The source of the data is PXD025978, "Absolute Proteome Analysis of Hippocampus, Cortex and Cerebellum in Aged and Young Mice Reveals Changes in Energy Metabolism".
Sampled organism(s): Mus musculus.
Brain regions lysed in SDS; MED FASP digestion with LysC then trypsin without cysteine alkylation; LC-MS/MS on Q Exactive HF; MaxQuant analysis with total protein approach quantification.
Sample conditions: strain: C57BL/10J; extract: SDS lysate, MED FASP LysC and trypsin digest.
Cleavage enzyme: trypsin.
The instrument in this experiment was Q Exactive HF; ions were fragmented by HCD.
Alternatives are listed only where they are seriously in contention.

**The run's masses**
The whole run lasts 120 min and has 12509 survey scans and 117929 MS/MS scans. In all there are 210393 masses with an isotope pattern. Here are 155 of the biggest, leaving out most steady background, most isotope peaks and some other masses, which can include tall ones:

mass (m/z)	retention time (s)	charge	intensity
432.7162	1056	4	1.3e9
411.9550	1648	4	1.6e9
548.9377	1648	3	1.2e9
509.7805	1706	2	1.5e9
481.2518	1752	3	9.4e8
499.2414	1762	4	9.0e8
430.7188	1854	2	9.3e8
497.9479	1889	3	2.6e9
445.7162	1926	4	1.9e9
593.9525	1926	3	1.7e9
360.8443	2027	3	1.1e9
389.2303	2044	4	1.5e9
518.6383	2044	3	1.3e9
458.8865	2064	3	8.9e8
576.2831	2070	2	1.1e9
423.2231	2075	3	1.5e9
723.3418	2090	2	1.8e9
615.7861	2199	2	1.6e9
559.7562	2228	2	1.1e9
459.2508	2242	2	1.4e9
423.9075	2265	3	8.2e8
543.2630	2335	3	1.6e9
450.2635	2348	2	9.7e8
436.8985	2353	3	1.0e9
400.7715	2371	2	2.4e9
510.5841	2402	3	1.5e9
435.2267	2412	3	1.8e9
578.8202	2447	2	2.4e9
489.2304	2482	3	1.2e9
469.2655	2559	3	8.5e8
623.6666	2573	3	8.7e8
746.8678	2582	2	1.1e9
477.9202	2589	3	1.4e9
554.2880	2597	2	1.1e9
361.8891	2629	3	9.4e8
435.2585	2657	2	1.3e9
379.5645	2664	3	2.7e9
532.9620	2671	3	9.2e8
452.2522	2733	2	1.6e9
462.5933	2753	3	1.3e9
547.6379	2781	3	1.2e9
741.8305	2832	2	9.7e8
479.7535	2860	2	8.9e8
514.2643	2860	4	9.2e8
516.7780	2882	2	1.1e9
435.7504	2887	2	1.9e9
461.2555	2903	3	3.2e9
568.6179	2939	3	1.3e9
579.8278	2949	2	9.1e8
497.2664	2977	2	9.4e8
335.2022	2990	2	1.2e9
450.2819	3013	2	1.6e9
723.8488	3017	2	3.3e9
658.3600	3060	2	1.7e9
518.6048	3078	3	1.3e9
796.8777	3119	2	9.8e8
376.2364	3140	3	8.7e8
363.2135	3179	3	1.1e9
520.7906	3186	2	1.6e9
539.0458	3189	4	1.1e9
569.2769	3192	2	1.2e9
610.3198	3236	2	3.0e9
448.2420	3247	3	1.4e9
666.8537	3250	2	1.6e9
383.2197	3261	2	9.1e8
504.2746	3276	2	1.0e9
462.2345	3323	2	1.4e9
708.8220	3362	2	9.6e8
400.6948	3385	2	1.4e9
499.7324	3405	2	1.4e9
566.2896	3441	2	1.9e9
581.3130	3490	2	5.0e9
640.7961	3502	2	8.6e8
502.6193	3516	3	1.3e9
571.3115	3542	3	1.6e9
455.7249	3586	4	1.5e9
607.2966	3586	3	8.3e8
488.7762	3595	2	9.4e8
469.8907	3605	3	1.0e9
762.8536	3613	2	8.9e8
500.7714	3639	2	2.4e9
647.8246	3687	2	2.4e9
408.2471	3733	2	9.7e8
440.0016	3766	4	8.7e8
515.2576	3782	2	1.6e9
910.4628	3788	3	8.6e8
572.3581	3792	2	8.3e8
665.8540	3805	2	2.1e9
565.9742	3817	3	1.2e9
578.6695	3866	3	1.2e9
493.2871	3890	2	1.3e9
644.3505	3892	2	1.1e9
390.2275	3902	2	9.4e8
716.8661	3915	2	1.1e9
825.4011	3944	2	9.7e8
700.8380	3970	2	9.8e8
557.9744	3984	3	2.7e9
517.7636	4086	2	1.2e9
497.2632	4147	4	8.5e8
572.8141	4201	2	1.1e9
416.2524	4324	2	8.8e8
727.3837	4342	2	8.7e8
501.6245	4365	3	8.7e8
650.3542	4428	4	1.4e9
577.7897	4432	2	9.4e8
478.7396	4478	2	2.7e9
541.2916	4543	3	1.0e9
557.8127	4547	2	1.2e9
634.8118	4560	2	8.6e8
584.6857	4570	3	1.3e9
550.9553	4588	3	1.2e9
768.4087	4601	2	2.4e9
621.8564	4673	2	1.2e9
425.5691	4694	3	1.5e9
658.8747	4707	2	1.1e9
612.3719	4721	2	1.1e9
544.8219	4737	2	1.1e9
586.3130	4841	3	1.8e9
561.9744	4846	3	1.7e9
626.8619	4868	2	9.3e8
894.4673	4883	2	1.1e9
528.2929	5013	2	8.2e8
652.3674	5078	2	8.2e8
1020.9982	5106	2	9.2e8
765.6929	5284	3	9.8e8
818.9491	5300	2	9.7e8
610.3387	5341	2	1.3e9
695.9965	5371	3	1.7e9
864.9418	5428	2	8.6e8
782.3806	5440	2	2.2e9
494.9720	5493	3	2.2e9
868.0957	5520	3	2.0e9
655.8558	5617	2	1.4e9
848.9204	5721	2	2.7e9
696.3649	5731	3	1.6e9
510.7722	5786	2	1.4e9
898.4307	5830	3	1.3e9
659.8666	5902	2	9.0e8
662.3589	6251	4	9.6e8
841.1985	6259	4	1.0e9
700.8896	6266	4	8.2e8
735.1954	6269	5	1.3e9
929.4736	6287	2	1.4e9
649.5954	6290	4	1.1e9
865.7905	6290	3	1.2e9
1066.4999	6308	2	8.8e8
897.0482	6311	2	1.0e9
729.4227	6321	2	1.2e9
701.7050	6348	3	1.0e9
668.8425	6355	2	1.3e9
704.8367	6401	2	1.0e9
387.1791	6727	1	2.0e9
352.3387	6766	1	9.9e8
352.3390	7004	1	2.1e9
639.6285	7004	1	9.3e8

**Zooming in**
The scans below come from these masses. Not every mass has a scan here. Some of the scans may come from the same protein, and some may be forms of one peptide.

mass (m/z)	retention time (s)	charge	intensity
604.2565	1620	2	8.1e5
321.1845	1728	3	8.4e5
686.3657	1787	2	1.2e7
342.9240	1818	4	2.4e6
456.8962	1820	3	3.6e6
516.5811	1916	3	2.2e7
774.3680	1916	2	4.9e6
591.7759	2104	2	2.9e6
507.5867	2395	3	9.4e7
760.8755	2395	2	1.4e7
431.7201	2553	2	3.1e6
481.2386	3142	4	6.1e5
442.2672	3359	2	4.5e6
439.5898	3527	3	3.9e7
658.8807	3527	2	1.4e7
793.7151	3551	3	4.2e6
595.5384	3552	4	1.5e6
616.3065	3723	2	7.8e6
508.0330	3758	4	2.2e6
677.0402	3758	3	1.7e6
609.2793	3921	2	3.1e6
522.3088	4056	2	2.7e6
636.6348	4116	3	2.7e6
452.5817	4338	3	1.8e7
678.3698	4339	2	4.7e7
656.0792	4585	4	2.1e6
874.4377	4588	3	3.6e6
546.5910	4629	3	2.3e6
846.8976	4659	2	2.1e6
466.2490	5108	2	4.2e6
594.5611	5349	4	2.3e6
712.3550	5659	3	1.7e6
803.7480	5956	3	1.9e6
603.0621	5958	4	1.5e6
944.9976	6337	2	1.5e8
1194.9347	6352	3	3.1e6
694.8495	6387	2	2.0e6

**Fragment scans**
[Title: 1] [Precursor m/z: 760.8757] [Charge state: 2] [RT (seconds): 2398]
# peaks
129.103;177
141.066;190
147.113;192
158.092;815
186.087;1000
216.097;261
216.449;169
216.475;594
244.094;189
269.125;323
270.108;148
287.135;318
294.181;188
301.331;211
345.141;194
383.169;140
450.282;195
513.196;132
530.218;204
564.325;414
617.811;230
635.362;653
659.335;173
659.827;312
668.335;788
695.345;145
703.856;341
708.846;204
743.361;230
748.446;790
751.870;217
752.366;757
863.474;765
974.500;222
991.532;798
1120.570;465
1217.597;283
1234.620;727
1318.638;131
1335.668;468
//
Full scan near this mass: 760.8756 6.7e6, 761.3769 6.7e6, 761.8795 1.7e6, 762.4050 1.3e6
Peptide call: NATNEQDLANRFK (near certain, 99%)
From: Catenin alpha-2 (Ctnna2, Q61301)
Identified fragments: y1-H2O 129.103, y1 147.113, a2 158.092, b2 186.087, internal TN 216.097, internal NE 244.094, b3-H2O 269.125, b3-NH3 270.108, b3 287.135, y2 294.181, internal TNE 345.141, b4-H2O 383.169, y3 450.282, b5-NH3 513.196, b5 530.218, y4 564.325, y10(2+) 617.811, y5 635.362, y11-H2O(2+) 659.335, y11-NH3(2+) 659.827, y11(2+) 668.335, y12-NH3(2+) 695.345, y12(2+) 703.856, y6 748.446, precursor-H2O(2+) 751.870, precursor-NH3(2+) 752.366, y7 863.474, y8-NH3 974.500, y8 991.532, y9 1120.570, y10-NH3 1217.597, y10 1234.620, y11-NH3 1318.638, y11 1335.668

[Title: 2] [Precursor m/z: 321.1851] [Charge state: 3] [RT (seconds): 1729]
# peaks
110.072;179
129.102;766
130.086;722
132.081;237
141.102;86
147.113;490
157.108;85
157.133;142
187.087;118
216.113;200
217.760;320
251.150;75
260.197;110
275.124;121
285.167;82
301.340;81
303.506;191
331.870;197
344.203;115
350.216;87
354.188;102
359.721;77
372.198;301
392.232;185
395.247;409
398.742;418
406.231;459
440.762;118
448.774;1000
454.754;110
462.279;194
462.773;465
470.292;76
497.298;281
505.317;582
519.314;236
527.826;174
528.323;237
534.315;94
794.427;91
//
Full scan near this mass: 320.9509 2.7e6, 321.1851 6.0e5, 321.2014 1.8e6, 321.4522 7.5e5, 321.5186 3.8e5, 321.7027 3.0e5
Peptide call: GWALHHLK (near certain, 98%)
From: Protein disulfide isomerase Creld1 (Creld1, Q91XD7)
Identified fragments: imm H 110.072, y1-H2O 129.102, y1-NH3 130.086, y1 147.113, a2 216.113, y2 260.197, y6(2+) 359.721, y4 534.315

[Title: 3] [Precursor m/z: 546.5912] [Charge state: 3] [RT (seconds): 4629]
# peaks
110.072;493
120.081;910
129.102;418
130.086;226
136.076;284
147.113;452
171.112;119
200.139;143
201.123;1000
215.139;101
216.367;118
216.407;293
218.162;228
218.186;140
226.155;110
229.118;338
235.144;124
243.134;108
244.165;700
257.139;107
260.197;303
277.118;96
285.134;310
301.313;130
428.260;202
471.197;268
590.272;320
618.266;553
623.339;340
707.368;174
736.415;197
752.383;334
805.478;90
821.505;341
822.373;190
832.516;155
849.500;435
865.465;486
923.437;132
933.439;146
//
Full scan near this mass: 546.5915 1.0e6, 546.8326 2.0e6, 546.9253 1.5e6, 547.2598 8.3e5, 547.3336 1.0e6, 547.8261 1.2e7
Peptide call: HFEGFPTDGNFELK (near certain, 99%)
From: Prostaglandin reductase 1 (Ptgr1, Q91YR9)
Identified fragments: imm H 110.072, imm F 120.081, y1-H2O 129.102, y1-NH3 130.086, y1 147.113, a2 257.139, y2 260.197, b2 285.134, b4 471.197, a5 590.272, b5 618.266, y6 707.368, y8 923.437

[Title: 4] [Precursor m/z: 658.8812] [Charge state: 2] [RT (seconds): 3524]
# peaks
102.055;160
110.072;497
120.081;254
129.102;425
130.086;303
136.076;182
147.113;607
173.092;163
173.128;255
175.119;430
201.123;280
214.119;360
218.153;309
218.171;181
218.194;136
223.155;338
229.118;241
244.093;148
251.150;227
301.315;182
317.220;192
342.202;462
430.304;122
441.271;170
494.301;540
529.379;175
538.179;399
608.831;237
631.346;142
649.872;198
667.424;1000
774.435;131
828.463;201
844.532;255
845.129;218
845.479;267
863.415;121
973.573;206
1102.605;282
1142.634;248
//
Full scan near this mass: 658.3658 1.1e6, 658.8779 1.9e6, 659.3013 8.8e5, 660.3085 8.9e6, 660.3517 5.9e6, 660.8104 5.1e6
Peptide call: SLEIRTLTVER (very likely, 90%)
From: Catenin alpha-2 (Ctnna2, Q61301)
Identified fragments: imm E 102.055, a2 173.128, y1 175.119, b2 201.123, y8(2+) 494.301, precursor-H2O(2+) 649.872, b10 1142.634

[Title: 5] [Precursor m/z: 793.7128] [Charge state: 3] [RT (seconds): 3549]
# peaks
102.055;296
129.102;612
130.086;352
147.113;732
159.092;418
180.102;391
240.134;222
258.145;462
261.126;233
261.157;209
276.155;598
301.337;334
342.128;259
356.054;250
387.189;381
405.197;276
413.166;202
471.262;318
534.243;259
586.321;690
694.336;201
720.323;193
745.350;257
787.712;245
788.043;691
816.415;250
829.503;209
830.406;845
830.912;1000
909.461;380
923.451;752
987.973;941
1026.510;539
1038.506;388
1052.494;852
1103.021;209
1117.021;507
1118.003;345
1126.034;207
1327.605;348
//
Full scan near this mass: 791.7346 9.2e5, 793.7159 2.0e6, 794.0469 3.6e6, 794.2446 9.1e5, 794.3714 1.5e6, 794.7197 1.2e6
Peptide call: GLERTIRDNFGGGNTAWEEEK (very likely, 90%)
From: Protein disulfide isomerase Creld1 (Creld1, Q91XD7)
Identified fragments: imm E 102.055, y1-H2O 129.102, y1-NH3 130.086, y1 147.113, imm W 159.092, y2-H2O 258.145, y2 276.155, y3-H2O 387.189, y3 405.197, b8(2+) 471.262, y4 534.243, y5 720.323, precursor-H2O(3+) 787.712, precursor-NH3(3+) 788.043, b16(2+) 830.406, b16(2+) iso1 830.912, b17(2+) 923.451, b18(2+) 987.973, b19(2+) 1052.494, b20(2+) 1117.021

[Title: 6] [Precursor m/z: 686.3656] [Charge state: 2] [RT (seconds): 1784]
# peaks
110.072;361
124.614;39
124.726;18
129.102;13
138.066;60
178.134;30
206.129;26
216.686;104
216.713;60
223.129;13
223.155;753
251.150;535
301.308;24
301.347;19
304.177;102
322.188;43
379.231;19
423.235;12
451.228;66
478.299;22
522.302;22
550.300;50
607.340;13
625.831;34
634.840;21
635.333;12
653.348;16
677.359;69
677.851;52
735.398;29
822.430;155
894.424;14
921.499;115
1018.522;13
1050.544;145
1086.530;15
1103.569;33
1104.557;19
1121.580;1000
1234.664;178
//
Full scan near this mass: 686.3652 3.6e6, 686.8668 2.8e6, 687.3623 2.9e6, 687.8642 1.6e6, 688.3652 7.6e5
Peptide call: HISP(ox)VQALSEFK (toss-up, 40%); or other (toss-up, 60%)
From: Catenin alpha-2 (Ctnna2, Q61301), if the peptide is right
Identified fragments: imm H 110.072, y1-H2O 129.102, a2 223.155, b2 251.150, a4 423.235, b4 451.228, a5 522.302, b5 550.300, precursor-H2O(2+) 677.359, precursor-NH3(2+) 677.851, y7 822.430, y8 921.499, y10-H2O 1103.569, y10-NH3 1104.557, y10 1121.580, y11 1234.664

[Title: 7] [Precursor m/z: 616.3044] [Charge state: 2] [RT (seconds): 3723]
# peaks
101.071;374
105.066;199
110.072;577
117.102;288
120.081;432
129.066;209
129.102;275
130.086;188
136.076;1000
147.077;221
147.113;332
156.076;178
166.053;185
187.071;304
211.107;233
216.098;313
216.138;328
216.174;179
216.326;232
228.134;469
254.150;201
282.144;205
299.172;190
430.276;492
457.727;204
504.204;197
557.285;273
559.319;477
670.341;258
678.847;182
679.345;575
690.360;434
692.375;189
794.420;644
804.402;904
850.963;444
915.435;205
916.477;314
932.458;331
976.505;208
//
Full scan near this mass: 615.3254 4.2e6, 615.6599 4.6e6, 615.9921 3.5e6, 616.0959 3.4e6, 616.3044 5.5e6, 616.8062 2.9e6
Peptide call: unidentified

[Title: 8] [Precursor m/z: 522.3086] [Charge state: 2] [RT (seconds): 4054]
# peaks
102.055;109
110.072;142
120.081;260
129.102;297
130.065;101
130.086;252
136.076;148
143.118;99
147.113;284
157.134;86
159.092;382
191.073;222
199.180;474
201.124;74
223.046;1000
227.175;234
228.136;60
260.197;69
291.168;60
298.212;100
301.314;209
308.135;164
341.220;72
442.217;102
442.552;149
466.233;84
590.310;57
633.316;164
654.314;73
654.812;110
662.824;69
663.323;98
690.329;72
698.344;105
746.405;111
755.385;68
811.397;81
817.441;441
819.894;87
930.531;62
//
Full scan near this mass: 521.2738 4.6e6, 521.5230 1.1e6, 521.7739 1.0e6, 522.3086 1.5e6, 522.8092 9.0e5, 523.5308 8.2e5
Peptide call: IIALGGLDSGK (near certain, 99%)
From: Protocadherin Fat 3 (Fat3, Q8BNA6)
Identified fragments: y1-H2O 129.102, y1-NH3 130.086, y1 147.113, a2 199.180, b2 227.175, internal LGG 228.136, y3 291.168, b3 298.212, internal LGGL 341.220, y7 633.316, y8 746.405, y9 817.441, y10 930.531

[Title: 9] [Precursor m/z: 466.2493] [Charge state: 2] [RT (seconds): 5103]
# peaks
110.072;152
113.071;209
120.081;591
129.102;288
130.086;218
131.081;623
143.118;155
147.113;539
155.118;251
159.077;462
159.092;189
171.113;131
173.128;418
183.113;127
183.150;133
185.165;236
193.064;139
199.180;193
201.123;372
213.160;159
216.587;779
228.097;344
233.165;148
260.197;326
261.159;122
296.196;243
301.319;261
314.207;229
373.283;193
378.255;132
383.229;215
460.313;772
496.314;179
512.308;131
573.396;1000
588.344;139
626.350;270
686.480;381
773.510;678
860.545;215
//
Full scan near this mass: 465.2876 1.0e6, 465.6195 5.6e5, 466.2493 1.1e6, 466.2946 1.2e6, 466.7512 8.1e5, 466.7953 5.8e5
Peptide call: LVEVANLAC (likely, 70%); or other (long shot, 30%)
From: Catenin alpha-2 (Ctnna2, Q61301) (or a close relative), if the peptide is right
Identified fragments: a2 185.165, y2 193.064, b2 213.160, a3 314.207, b5 512.308, b6 626.350

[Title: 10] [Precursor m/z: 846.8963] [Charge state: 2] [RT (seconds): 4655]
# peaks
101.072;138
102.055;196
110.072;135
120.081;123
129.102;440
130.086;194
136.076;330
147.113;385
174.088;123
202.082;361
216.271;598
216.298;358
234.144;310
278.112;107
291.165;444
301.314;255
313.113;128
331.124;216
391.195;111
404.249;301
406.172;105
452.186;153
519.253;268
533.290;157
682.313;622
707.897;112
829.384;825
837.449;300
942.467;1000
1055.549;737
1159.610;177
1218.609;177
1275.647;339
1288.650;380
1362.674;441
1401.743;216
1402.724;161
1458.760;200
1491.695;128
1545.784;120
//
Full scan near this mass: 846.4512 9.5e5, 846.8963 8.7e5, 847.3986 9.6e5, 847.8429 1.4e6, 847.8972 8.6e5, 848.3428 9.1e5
Peptide call: NSESGYILFYQSRE (near certain, 99%)
From: Ubiquitin carboxyl-terminal hydrolase 46 (Usp46, P62069)
Identified fragments: imm Q 101.072, imm E 102.055, imm F 120.081, imm Y 136.076, a2 174.088, b2 202.082, b3-H2O 313.113, b3 331.124, y3 391.195, y4 519.253, y5 682.313, y6 829.384, y7 942.467, y8 1055.549, y9 1218.609, y10 1275.647, y11 1362.674, y12 1491.695
Probably co-isolated: YNQILRIEEELGSK/2 at m/z 846.45, with y1 147.113, y2 234.144, b2 278.112, y3 291.165, y4 404.249, b3 406.172, y5 533.290, b9 1159.610, b10 1288.650, b11 1401.743, b12 1458.760, b13 1545.784

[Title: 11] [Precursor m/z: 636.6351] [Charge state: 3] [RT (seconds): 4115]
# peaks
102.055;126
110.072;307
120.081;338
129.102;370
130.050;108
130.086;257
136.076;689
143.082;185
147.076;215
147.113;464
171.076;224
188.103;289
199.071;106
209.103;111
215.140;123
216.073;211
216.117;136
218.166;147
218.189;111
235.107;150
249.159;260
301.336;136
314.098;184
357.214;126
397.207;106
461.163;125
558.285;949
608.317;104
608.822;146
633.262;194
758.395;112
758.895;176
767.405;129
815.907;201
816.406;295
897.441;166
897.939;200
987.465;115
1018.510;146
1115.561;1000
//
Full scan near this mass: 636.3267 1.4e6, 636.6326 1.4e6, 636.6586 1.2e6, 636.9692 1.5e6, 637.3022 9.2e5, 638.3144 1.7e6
Peptide call: NTDESFVPGYNFRYAK (very likely, 90%)
From: P2X purinoceptor 7 (P2rx7, Q9Z1M0)
Identified fragments: imm E 102.055, imm F 120.081, y1-H2O 129.102, y1-NH3 130.086, imm Y 136.076, y1 147.113, a2 188.103, b2-NH3 199.071, internal SF 235.107, b3-NH3 314.098, y9(2+) 558.285, y8 1018.510, y9 1115.561

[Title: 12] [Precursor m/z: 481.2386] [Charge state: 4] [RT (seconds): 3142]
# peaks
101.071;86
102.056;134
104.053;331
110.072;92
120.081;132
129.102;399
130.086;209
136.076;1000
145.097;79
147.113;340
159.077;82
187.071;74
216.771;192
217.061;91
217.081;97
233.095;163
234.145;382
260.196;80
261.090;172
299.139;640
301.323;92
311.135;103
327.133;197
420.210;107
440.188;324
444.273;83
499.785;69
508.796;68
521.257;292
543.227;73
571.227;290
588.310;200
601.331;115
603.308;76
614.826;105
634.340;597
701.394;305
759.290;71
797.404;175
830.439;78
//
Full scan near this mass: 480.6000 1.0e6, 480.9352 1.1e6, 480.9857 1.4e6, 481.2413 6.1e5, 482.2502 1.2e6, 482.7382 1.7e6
Peptide call: EGDRMMGEQVARVVESK as its M+1 isotope (very likely, 90%)
From: Prostaglandin reductase 1 (Ptgr1, Q91YR9)
Identified fragments: imm Q 101.071, a1 102.056, imm M 104.053, y1-H2O 129.102, y1-NH3 130.086, y1 147.113, a2 159.077, b2 187.071, y2 234.145, b4-H2O 440.188, y8(2+) 444.273, y9-NH3(2+) 499.785, b5-H2O 571.227, y11(2+) 601.331, b7-H2O 759.290

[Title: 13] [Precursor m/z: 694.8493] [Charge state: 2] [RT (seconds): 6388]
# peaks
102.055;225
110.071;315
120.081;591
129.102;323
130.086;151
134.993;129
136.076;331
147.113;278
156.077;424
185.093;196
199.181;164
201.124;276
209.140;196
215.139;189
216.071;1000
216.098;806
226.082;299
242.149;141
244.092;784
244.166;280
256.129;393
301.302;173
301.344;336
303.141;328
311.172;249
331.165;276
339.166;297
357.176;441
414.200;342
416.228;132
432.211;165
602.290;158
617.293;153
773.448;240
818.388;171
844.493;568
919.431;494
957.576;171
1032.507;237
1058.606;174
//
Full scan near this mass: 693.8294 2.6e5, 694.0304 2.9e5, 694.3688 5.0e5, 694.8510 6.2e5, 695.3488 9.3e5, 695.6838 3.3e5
Peptide call: ENLLTCLADLFH (near certain, 99%)
From: Ubiquitin carboxyl-terminal hydrolase 46 (Usp46, P62069) (or a close relative)
Identified fragments: a1 102.055, imm H 110.071, imm F 120.081, y1 156.077, internal LT 215.139, a2 216.098, b2-H2O 226.082, b2 244.092, y2 303.141, b3-H2O 339.166, b3 357.176, y3 416.228, y5 602.290, y7 818.388, y8 919.431, y9 1032.507

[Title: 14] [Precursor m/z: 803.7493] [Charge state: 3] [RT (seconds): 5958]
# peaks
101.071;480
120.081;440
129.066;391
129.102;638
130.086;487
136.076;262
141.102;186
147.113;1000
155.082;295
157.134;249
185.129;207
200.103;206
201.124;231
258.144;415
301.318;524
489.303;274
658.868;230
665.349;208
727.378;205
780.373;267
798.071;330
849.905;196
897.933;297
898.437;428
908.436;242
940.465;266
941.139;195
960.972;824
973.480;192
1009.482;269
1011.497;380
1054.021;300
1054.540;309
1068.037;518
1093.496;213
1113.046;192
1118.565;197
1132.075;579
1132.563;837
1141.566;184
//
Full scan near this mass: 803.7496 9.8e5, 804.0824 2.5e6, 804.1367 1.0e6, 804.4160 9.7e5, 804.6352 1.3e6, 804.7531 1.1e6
Peptide call: LAEMETFRDILCRQVDTLQK (very likely, 90%)
From: Ceramide transfer protein (Cert1, Q9EQG9)
Identified fragments: imm Q 101.071, imm F 120.081, y1-H2O 129.102, y1-NH3 130.086, y1 147.113, a2 157.134, b2 185.129, y2-NH3 258.144, y4 489.303, y11(2+) 658.868, precursor-NH3(3+) 798.071, b16(2+) 960.972, b17(2+) 1011.497, b18(2+) 1068.037, b9 1093.496, y18(2+) 1113.046, b19(2+) 1132.075

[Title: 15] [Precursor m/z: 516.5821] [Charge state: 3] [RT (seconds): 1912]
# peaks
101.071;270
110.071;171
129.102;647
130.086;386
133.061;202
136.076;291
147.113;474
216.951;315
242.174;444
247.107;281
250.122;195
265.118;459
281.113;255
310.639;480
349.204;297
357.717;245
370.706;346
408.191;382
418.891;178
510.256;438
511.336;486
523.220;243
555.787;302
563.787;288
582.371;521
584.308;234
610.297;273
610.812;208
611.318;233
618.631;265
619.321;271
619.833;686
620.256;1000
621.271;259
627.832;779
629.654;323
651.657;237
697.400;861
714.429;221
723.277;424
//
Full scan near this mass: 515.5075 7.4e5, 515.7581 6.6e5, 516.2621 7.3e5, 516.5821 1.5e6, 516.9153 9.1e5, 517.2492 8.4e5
Peptide call: LARAVADQCPDSACK (near certain, 99%)
From: Catenin alpha-2 (Ctnna2, Q61301)
Identified fragments: imm Q 101.071, y1-H2O 129.102, y1-NH3 130.086, y1 147.113, y2 250.122, y6(2+) 310.639, b7(2+) 349.204, y4 408.191, b5 511.336, y5 523.220, b6 582.371, b7 697.400, y7 723.277

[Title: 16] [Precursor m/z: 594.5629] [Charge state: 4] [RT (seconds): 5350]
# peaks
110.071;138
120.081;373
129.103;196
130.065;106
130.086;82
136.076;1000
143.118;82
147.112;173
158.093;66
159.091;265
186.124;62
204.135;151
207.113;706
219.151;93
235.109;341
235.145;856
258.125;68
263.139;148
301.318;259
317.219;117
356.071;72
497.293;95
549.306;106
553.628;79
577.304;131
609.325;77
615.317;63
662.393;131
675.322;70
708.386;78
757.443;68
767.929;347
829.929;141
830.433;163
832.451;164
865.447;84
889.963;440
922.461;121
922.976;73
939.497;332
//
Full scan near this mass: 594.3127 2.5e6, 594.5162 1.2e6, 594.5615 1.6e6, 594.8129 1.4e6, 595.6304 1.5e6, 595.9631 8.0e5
Peptide call: YVSFVDEPHIRMVDQQLLGK as its M+1 isotope (very likely, 90%)
From: P2X purinoceptor 7 (P2rx7, Q9Z1M0)
Identified fragments: imm H 110.071, imm F 120.081, y1-H2O 129.103, y1-NH3 130.086, imm Y 136.076, y1 147.112, y2-H2O 186.124, y2 204.135, internal SF-CO 207.113, internal SF 235.109, a2 235.145, b2 263.139, y3 317.219, y13(2+) 767.929, y14(2+) 832.451, y15(2+) 889.963, y16(2+) 939.497

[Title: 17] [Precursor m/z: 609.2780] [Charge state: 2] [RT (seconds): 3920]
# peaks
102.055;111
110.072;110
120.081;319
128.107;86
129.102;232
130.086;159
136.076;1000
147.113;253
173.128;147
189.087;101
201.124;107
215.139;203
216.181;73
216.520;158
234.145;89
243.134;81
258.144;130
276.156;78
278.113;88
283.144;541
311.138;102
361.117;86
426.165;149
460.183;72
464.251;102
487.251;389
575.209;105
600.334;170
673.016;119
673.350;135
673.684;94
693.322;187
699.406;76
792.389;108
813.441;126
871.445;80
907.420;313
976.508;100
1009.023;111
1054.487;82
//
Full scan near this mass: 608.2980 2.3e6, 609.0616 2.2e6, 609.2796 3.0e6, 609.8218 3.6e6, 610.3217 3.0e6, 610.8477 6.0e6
Peptide call: YFDVCADAVSK (near certain, 99%)
From: Ceramide transfer protein (Cert1, Q9EQG9)
Identified fragments: imm F 120.081, y1-H2O 129.102, y1-NH3 130.086, imm Y 136.076, y1 147.113, y2 234.145, internal AVS 258.144, a2 283.144, b2 311.138, internal CADA 361.117, b3 426.165, y7 693.322, y8 792.389, y9 907.420, y10 1054.487

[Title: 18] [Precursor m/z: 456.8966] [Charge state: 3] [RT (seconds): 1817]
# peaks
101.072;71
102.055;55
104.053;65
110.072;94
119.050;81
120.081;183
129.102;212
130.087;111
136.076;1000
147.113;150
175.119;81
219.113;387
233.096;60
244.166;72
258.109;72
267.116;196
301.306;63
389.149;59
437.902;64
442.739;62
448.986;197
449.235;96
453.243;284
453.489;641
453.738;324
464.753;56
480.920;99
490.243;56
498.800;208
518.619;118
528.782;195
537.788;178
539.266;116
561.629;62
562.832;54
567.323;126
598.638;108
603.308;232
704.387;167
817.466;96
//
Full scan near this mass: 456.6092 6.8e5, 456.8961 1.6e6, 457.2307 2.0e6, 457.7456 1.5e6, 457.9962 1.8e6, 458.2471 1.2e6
Peptide call: YMEQLHRYTK (near certain, 99%)
From: Ubiquitin carboxyl-terminal hydrolase 46 (Usp46, P62069)
Identified fragments: imm Q 101.072, imm E 102.055, imm M 104.053, imm H 110.072, y1-H2O 129.102, y1-NH3 130.087, imm Y 136.076, y1 147.113, internal EQ 258.109, a2 267.116, internal MEQ 389.149, y7-NH3(2+) 464.753, y8-H2O(2+) 528.782, y8(2+) 537.788, y4 567.323, y9(2+) 603.308, y5 704.387, y6 817.466

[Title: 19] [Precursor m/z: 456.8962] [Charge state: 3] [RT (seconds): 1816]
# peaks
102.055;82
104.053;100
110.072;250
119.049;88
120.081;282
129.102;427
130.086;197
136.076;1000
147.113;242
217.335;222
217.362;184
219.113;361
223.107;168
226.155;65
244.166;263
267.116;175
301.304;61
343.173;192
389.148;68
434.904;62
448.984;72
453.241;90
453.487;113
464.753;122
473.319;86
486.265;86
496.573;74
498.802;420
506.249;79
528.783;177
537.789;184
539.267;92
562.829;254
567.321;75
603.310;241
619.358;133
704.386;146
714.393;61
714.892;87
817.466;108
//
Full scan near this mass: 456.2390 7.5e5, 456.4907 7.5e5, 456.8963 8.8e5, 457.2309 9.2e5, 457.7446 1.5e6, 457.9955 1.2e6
Same precursor as scan 18 and at about the same time. Recurring here: that scan's y1, y4, y5, y6, y8(2+) and y9(2+).
Peptide call: YMEQLHRYTK (near certain, 99%)
From: Ubiquitin carboxyl-terminal hydrolase 46 (Usp46, P62069)
Identified fragments: imm E 102.055, imm M 104.053, imm H 110.072, y1-H2O 129.102, y1-NH3 130.086, imm Y 136.076, y1 147.113, a2 267.116, internal MEQ 389.148, y7-NH3(2+) 464.753, y8-H2O(2+) 528.783, y8(2+) 537.789, y4 567.321, y9(2+) 603.310, y5 704.386, y6 817.466

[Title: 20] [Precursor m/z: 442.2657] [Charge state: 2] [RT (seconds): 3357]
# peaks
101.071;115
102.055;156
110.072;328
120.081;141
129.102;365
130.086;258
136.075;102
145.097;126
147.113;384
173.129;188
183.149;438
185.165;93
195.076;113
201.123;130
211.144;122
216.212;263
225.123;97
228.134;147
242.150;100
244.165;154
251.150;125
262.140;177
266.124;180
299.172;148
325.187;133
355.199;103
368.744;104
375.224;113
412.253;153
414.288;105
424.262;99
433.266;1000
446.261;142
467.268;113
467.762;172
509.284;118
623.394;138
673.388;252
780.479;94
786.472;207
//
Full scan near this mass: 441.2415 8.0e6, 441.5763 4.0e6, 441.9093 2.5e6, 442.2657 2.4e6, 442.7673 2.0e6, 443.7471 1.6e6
Peptide call: PLNIAIDK (near certain, 99%)
From: Catenin alpha-2 (Ctnna2, Q61301)
Identified fragments: y1-H2O 129.102, y1-NH3 130.086, y1 147.113, a2 183.149, b2 211.144, internal LN 228.134, y2 262.140, internal NIA 299.172, b3 325.187, y3 375.224, internal LNIA 412.253, y4 446.261, y6 673.388, y7 786.472

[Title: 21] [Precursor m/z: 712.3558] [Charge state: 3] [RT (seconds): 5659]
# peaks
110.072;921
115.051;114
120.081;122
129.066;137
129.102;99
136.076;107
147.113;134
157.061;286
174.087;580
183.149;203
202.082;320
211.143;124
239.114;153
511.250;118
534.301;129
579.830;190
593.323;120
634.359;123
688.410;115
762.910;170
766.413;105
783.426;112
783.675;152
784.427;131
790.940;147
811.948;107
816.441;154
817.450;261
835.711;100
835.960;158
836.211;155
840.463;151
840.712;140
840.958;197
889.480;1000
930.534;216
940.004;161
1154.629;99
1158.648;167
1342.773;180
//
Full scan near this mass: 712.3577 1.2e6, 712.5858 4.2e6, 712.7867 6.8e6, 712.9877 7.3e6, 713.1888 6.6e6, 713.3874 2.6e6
Peptide call: (ac)-TVRNIASICNMGTNASALEK (toss-up, 60%); or other (toss-up, 40%)
From: Ubiquitin carboxyl-terminal hydrolase 46 (Usp46, P62069), if the peptide is right
Identified fragments: y1-H2O 129.102, y1 147.113, y10(2+) 511.250, b7-H2O 766.413, b7 784.427
Probably co-isolated: NSPLVSRLTLYDIAHTPGVAADLSHIETRANVK/5 at m/z 712.59, with b2 202.082, y6 688.410, y7 817.450, y8 930.534, y10 1154.629

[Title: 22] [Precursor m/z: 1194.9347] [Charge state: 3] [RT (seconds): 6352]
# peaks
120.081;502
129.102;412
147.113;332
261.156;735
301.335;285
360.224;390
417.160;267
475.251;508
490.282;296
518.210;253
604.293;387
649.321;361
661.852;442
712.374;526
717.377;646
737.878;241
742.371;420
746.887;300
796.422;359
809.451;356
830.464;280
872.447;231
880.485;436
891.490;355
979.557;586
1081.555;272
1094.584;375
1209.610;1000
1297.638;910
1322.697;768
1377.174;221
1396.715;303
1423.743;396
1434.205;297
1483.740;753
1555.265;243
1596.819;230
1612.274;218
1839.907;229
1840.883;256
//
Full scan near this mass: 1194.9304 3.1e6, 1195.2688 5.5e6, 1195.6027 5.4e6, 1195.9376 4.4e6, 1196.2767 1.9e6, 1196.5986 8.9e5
Peptide call: (pyro)-QVRVLTEAVDDITSVDDFLSVSENHILEDVNK (near certain, 99%)
From: Catenin alpha-2 (Ctnna2, Q61301)
Identified fragments: imm F 120.081, y1-H2O 129.102, y1 147.113, y2 261.156, y3 360.224, internal SVDD 417.160, y4 475.251, b9(2+) 490.282, y5 604.293, y11(2+) 649.321, b12(2+) 661.852, b13(2+) 712.374, y6 717.377, y13(2+) 742.371, b14-H2O(2+) 746.887, b15-H2O(2+) 796.422, b7 809.451, y7 830.464, y15(2+) 872.447, b8 880.485, b9 979.557, y9 1081.555, b10 1094.584, b11 1209.610, y11 1297.638, b12 1322.697, b25(2+) 1377.174, y12 1396.715, b13 1423.743, y13 1483.740, y14 1596.819, b29(2+) 1612.274, b17 1839.907

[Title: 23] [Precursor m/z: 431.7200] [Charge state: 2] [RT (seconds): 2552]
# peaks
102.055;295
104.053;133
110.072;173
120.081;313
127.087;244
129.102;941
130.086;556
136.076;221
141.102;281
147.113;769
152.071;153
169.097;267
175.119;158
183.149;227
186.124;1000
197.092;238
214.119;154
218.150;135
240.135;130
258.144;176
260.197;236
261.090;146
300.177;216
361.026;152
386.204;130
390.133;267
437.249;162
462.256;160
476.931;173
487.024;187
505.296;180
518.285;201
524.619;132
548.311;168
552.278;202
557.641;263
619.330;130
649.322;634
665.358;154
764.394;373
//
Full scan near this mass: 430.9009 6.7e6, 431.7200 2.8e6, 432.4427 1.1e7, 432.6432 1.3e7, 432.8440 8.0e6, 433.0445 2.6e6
Peptide call: NVMEELK (near certain, 98%)
From: Ceramide transfer protein (Cert1, Q9EQG9)
Identified fragments: imm E 102.055, imm M 104.053, y1-H2O 129.102, y1-NH3 130.086, y1 147.113, a2 186.124, b2-NH3 197.092, b2 214.119, y2 260.197, internal MEE 390.133, y4 518.285, y5 649.322

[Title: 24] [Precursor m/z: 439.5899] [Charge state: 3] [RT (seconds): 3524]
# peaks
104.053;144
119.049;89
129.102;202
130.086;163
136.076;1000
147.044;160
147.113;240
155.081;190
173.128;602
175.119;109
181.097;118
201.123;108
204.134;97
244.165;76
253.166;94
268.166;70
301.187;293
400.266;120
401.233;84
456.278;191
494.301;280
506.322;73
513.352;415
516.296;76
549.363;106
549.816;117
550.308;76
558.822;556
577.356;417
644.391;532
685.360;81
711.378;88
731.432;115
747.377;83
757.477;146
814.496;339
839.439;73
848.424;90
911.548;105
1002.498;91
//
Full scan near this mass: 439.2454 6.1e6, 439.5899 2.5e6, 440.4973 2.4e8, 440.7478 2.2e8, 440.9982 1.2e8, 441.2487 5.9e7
The same neutral mass as scan 4, in a different charge state and at about the same time. The peaks in common include scan 4's b2, y1 and y8(2+).
Peptide call: SLEIRTLTVER (very likely, 90%)
From: Catenin alpha-2 (Ctnna2, Q61301)
Identified fragments: a2 173.128, y1 175.119, b2 201.123, y8(2+) 494.301, y9-H2O(2+) 549.816, y9-NH3(2+) 550.308, y9(2+) 558.822
Probably co-isolated: YQDRLATPGLMIRPK/4 at m/z 440.50, with y1 147.113, y2 244.165, y3 400.266, y4 513.352, y5 644.391, b6 747.377, y6 757.477, y7 814.496, b7 848.424, y8 911.548, b9 1002.498

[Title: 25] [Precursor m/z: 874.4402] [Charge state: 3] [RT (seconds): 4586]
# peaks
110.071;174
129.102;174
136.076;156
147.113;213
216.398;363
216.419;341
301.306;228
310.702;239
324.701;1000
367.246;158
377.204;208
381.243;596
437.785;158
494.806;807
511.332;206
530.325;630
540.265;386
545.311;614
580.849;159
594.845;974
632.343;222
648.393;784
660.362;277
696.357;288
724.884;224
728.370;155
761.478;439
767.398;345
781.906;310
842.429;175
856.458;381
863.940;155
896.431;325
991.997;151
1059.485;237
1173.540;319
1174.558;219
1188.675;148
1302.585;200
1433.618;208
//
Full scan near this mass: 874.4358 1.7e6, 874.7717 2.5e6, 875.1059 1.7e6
Peptide call: AARVIHIINAEMENYEAGVYTEK (near certain, 99%)
From: Catenin alpha-2 (Ctnna2, Q61301)
Identified fragments: imm H 110.071, y1-H2O 129.102, imm Y 136.076, y1 147.113, b6(2+) 324.701, y3 377.204, b7(2+) 381.243, b8(2+) 437.785, b9(2+) 494.806, b5 511.332, b10(2+) 530.325, y4 540.265, b11(2+) 594.845, b6 648.393, b12(2+) 660.362, y6 696.357, b13(2+) 724.884, b7 761.478, y7 767.398, b14(2+) 781.906, y8 896.431, b18(2+) 991.997, y9 1059.485, y10 1173.540, b11 1188.675, y11 1302.585, y12 1433.618

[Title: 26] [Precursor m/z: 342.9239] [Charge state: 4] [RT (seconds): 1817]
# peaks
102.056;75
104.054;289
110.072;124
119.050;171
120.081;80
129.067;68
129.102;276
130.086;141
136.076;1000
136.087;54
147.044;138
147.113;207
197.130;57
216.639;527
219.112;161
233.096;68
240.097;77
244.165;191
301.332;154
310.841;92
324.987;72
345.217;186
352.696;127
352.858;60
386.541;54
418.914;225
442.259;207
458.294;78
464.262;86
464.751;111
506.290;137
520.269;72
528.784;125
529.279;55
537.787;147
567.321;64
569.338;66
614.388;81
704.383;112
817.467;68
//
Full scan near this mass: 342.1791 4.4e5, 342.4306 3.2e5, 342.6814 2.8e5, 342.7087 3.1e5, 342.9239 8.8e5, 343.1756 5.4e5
The same neutral mass as scan 19, in a different charge state and at about the same time. Recurring here: scan 19's y1, y4, y5, y6 and y8(2+).
Peptide call: YMEQLHRYTK (near certain, 99%)
From: Ubiquitin carboxyl-terminal hydrolase 46 (Usp46, P62069)
Identified fragments: imm E 102.056, imm M 104.054, imm H 110.072, y1-H2O 129.102, y1-NH3 130.086, imm Y 136.076, y1 147.113, y5(2+) 352.696, y7-H2O(2+) 464.262, y7-NH3(2+) 464.751, y8-H2O(2+) 528.784, y8-NH3(2+) 529.279, y8(2+) 537.787, y4 567.321, y5 704.383, y6 817.467

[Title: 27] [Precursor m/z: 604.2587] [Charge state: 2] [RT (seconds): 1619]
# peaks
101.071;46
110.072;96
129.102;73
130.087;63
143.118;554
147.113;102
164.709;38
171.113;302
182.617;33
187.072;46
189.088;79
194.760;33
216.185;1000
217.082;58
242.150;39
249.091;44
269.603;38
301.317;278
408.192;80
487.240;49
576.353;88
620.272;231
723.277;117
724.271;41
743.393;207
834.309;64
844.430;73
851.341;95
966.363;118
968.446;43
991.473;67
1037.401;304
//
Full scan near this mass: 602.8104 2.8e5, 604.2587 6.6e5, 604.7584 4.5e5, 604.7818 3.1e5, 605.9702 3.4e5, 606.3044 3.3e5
Against scan 15, this peptide measures about 340.22 Da lighter. Shared peaks include that scan's y1, y4 and y7. Shifted by that mass: scan 15's b5 to 171.113 (b2 here), b6 to 242.150 (b3 here).
Peptide call: AVADQCPDSACK (near certain, 99%)
From: Catenin alpha-2 (Ctnna2, Q61301)
Identified fragments: imm Q 101.071, y1-H2O 129.102, y1-NH3 130.087, a2 143.118, y1 147.113, b2 171.113, internal AD 187.072, b3 242.150, y4 408.192, y6 620.272, y7 723.277, y8-NH3 834.309, y8 851.341, y9 966.363, y10 1037.401

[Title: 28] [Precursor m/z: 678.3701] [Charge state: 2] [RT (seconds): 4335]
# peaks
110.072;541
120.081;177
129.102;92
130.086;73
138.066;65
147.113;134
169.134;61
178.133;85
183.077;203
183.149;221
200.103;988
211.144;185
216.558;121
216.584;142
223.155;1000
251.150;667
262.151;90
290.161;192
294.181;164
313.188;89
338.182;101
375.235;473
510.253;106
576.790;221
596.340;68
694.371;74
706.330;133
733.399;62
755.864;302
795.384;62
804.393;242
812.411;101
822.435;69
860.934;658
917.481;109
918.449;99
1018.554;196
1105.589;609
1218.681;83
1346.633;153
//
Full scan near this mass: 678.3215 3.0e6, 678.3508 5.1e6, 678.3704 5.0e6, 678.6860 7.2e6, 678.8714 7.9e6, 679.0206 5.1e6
Peptide call: HISPVQALSEFK (near certain, 99%)
From: Catenin alpha-2 (Ctnna2, Q61301)
Identified fragments: imm H 110.072, imm F 120.081, y1-H2O 129.102, y1-NH3 130.086, y1 147.113, internal QA 200.103, a2 223.155, b2 251.150, y2 294.181, internal QAL 313.188, b3 338.182, y4 510.253, internal PVQALS 596.340, y6 694.371, b7 733.399, y7 822.435, y9 1018.554, y10 1105.589, y11 1218.681

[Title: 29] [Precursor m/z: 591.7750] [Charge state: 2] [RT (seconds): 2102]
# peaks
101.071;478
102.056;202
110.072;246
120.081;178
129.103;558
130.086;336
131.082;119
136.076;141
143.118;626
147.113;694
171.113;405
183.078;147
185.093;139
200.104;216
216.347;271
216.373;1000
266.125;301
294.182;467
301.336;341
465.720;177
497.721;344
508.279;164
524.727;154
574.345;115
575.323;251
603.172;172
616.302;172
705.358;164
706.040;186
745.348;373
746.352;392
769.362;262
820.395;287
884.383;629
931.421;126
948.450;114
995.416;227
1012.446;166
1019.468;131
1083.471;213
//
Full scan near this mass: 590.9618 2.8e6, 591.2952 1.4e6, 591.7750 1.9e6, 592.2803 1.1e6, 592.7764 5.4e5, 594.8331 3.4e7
Peptide call: VAQDNM(ox)DVFK (near certain, 99%)
From: Catenin alpha-2 (Ctnna2, Q61301)
Identified fragments: imm Q 101.071, imm F 120.081, y1-H2O 129.103, y1-NH3 130.086, a2 143.118, y1 147.113, b2 171.113, internal AQ 200.104, y2 294.182, y8-H2O(2+) 497.721, y4 508.279, y6-CH4SO 705.358, y6 769.362, y7 884.383, y8-NH3 995.416, y8 1012.446, y9 1083.471

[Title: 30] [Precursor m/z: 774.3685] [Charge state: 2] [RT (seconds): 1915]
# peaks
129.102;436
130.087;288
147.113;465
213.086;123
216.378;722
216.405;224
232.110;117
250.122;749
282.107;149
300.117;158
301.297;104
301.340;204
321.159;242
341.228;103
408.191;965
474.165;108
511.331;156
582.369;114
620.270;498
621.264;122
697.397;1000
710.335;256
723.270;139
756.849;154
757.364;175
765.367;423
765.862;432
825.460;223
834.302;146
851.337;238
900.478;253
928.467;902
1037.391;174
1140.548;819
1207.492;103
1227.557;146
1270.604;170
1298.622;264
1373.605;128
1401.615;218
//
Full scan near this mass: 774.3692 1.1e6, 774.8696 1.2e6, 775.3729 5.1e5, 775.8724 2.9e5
Same neutral mass as scan 15, at another charge and at about the same time. Recurring here: scan 15's b5, b6, b7, y1, y2, y4 and y7.
Peptide call: LARAVADQCPDSACK (near certain, 99%)
From: Catenin alpha-2 (Ctnna2, Q61301)
Identified fragments: y1-H2O 129.102, y1-NH3 130.087, y1 147.113, internal PD 213.086, y2-H2O 232.110, y2 250.122, internal PDS-H2O 282.107, internal PDS 300.117, y3 321.159, b3 341.228, y4 408.191, internal PDSAC 474.165, b5 511.331, b6 582.369, y6 620.270, b7 697.397, y7 723.270, precursor-H2O(2+) 765.367, precursor-NH3(2+) 765.862, b8 825.460, y8-NH3 834.302, y8 851.337, b9 928.467, y10 1037.391, b11 1140.548, y12 1207.492, b12 1227.557, b13 1298.622, b14 1401.615

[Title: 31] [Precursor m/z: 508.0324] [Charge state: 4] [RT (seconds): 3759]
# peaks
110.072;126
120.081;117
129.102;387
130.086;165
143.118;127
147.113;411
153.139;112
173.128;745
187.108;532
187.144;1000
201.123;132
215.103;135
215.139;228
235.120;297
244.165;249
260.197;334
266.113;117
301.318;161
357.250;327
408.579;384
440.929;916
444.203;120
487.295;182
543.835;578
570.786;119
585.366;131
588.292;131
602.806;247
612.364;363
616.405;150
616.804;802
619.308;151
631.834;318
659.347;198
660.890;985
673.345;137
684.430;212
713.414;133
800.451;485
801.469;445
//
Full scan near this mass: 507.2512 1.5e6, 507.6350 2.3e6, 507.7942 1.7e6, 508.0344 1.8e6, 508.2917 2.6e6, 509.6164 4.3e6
Peptide call: VYRREVEENGIVLDPLK (very likely, 90%)
From: Ceramide transfer protein (Cert1, Q9EQG9)
Identified fragments: y1-H2O 129.102, y1-NH3 130.086, y1 147.113, y2 260.197, y3 357.250, y5 585.366, b9(2+) 588.292, b10(2+) 616.804, b11(2+) 673.345, y6 684.430

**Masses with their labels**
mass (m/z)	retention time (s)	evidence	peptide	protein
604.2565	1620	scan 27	AVADQCPDSACK	Ctnna2
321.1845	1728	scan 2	GWALHHLK	Creld1
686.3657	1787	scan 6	HISP(ox)VQALSEFK (only a guess)	Ctnna2, if the peptide is right
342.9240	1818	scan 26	YMEQLHRYTK	Usp46
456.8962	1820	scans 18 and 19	YMEQLHRYTK	Usp46
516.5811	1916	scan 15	LARAVADQCPDSACK	Ctnna2
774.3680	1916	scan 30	LARAVADQCPDSACK	Ctnna2
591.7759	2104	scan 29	VAQDNM(ox)DVFK	Ctnna2
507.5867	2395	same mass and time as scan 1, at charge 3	NATNEQDLANRFK	Ctnna2
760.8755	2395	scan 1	NATNEQDLANRFK	Ctnna2
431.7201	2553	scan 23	NVMEELK	Cert1
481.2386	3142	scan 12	EGDRMMGEQVARVVESK as its M+1 isotope	Ptgr1
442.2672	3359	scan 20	PLNIAIDK	Ctnna2
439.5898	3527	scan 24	SLEIRTLTVER	Ctnna2
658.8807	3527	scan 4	SLEIRTLTVER	Ctnna2
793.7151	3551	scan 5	GLERTIRDNFGGGNTAWEEEK	Creld1
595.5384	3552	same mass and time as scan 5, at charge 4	GLERTIRDNFGGGNTAWEEEK	Creld1
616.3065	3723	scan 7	unknown	-
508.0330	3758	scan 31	VYRREVEENGIVLDPLK	Cert1
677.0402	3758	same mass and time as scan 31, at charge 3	VYRREVEENGIVLDPLK	Cert1
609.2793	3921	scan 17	YFDVCADAVSK	Cert1
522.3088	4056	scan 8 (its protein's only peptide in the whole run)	IIALGGLDSGK	Fat3 (rests on one peptide)
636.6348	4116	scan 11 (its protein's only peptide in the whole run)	NTDESFVPGYNFRYAK	P2rx7 (rests on one peptide)
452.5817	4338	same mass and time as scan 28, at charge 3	HISPVQALSEFK	Ctnna2
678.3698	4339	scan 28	HISPVQALSEFK	Ctnna2
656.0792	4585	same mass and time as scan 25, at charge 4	AARVIHIINAEMENYEAGVYTEK	Ctnna2
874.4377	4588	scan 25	AARVIHIINAEMENYEAGVYTEK	Ctnna2
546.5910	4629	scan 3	HFEGFPTDGNFELK	Ptgr1
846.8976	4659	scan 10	NSESGYILFYQSRE	Usp46
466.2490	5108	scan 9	LVEVANLAC (uncertain)	Ctnna2 (or a close relative), if the peptide is right
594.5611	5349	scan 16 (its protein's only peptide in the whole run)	YVSFVDEPHIRMVDQQLLGK as its M+1 isotope	P2rx7 (rests on one peptide)
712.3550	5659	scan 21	(ac)-TVRNIASICNMGTNASALEK (uncertain)	Usp46, if the peptide is right
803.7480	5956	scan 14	LAEMETFRDILCRQVDTLQK	Cert1
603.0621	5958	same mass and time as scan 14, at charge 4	LAEMETFRDILCRQVDTLQK	Cert1
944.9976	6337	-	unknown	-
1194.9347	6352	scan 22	(pyro)-QVRVLTEAVDDITSVDDFLSVSENHILEDVNK	Ctnna2
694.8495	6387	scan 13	ENLLTCLADLFH	Usp46 (or a close relative)

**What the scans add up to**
- Scans 1, 4, 15, 20, 22, 24, 25, 27, 28, 29 and 30: 9 peptides of Catenin alpha-2 (Ctnna2, Q61301). These scans cover residues 16-26, 165-177, 361-368, 477-486, 492-523, 547-569, 758-772 and 937-948 of its 953 residues. Scans 6 and 9 may belong here too.
- Scans 2 and 5: 2 peptides of Protein disulfide isomerase Creld1 (Creld1, Q91XD7). These scans cover residues 59-79 and 235-242 of its 420 residues.
- Scans 3 and 12: 2 peptides of Prostaglandin reductase 1 (Ptgr1, Q91YR9). These scans cover residues 12-25 and 59-75 of its 329 residues.
- Scans 10, 13, 18, 19 and 26: 3 peptides of Ubiquitin carboxyl-terminal hydrolase 46 (Usp46, P62069). These scans cover residues 74-85, 260-269 and 353-366 of its 366 residues. 1 of the peptides could also come from a close relative. Scan 21 may belong here too.
- Scans 11 and 16: 2 peptides of P2X purinoceptor 7 (P2rx7, Q9Z1M0). These scans cover residues 282-297 and 400-419 of its 595 residues.
- Scans 14, 17, 23 and 31: 4 peptides of Ceramide transfer protein (Cert1, Q9EQG9). These scans cover residues 161-191, 293-299 and 429-445 of its 624 residues.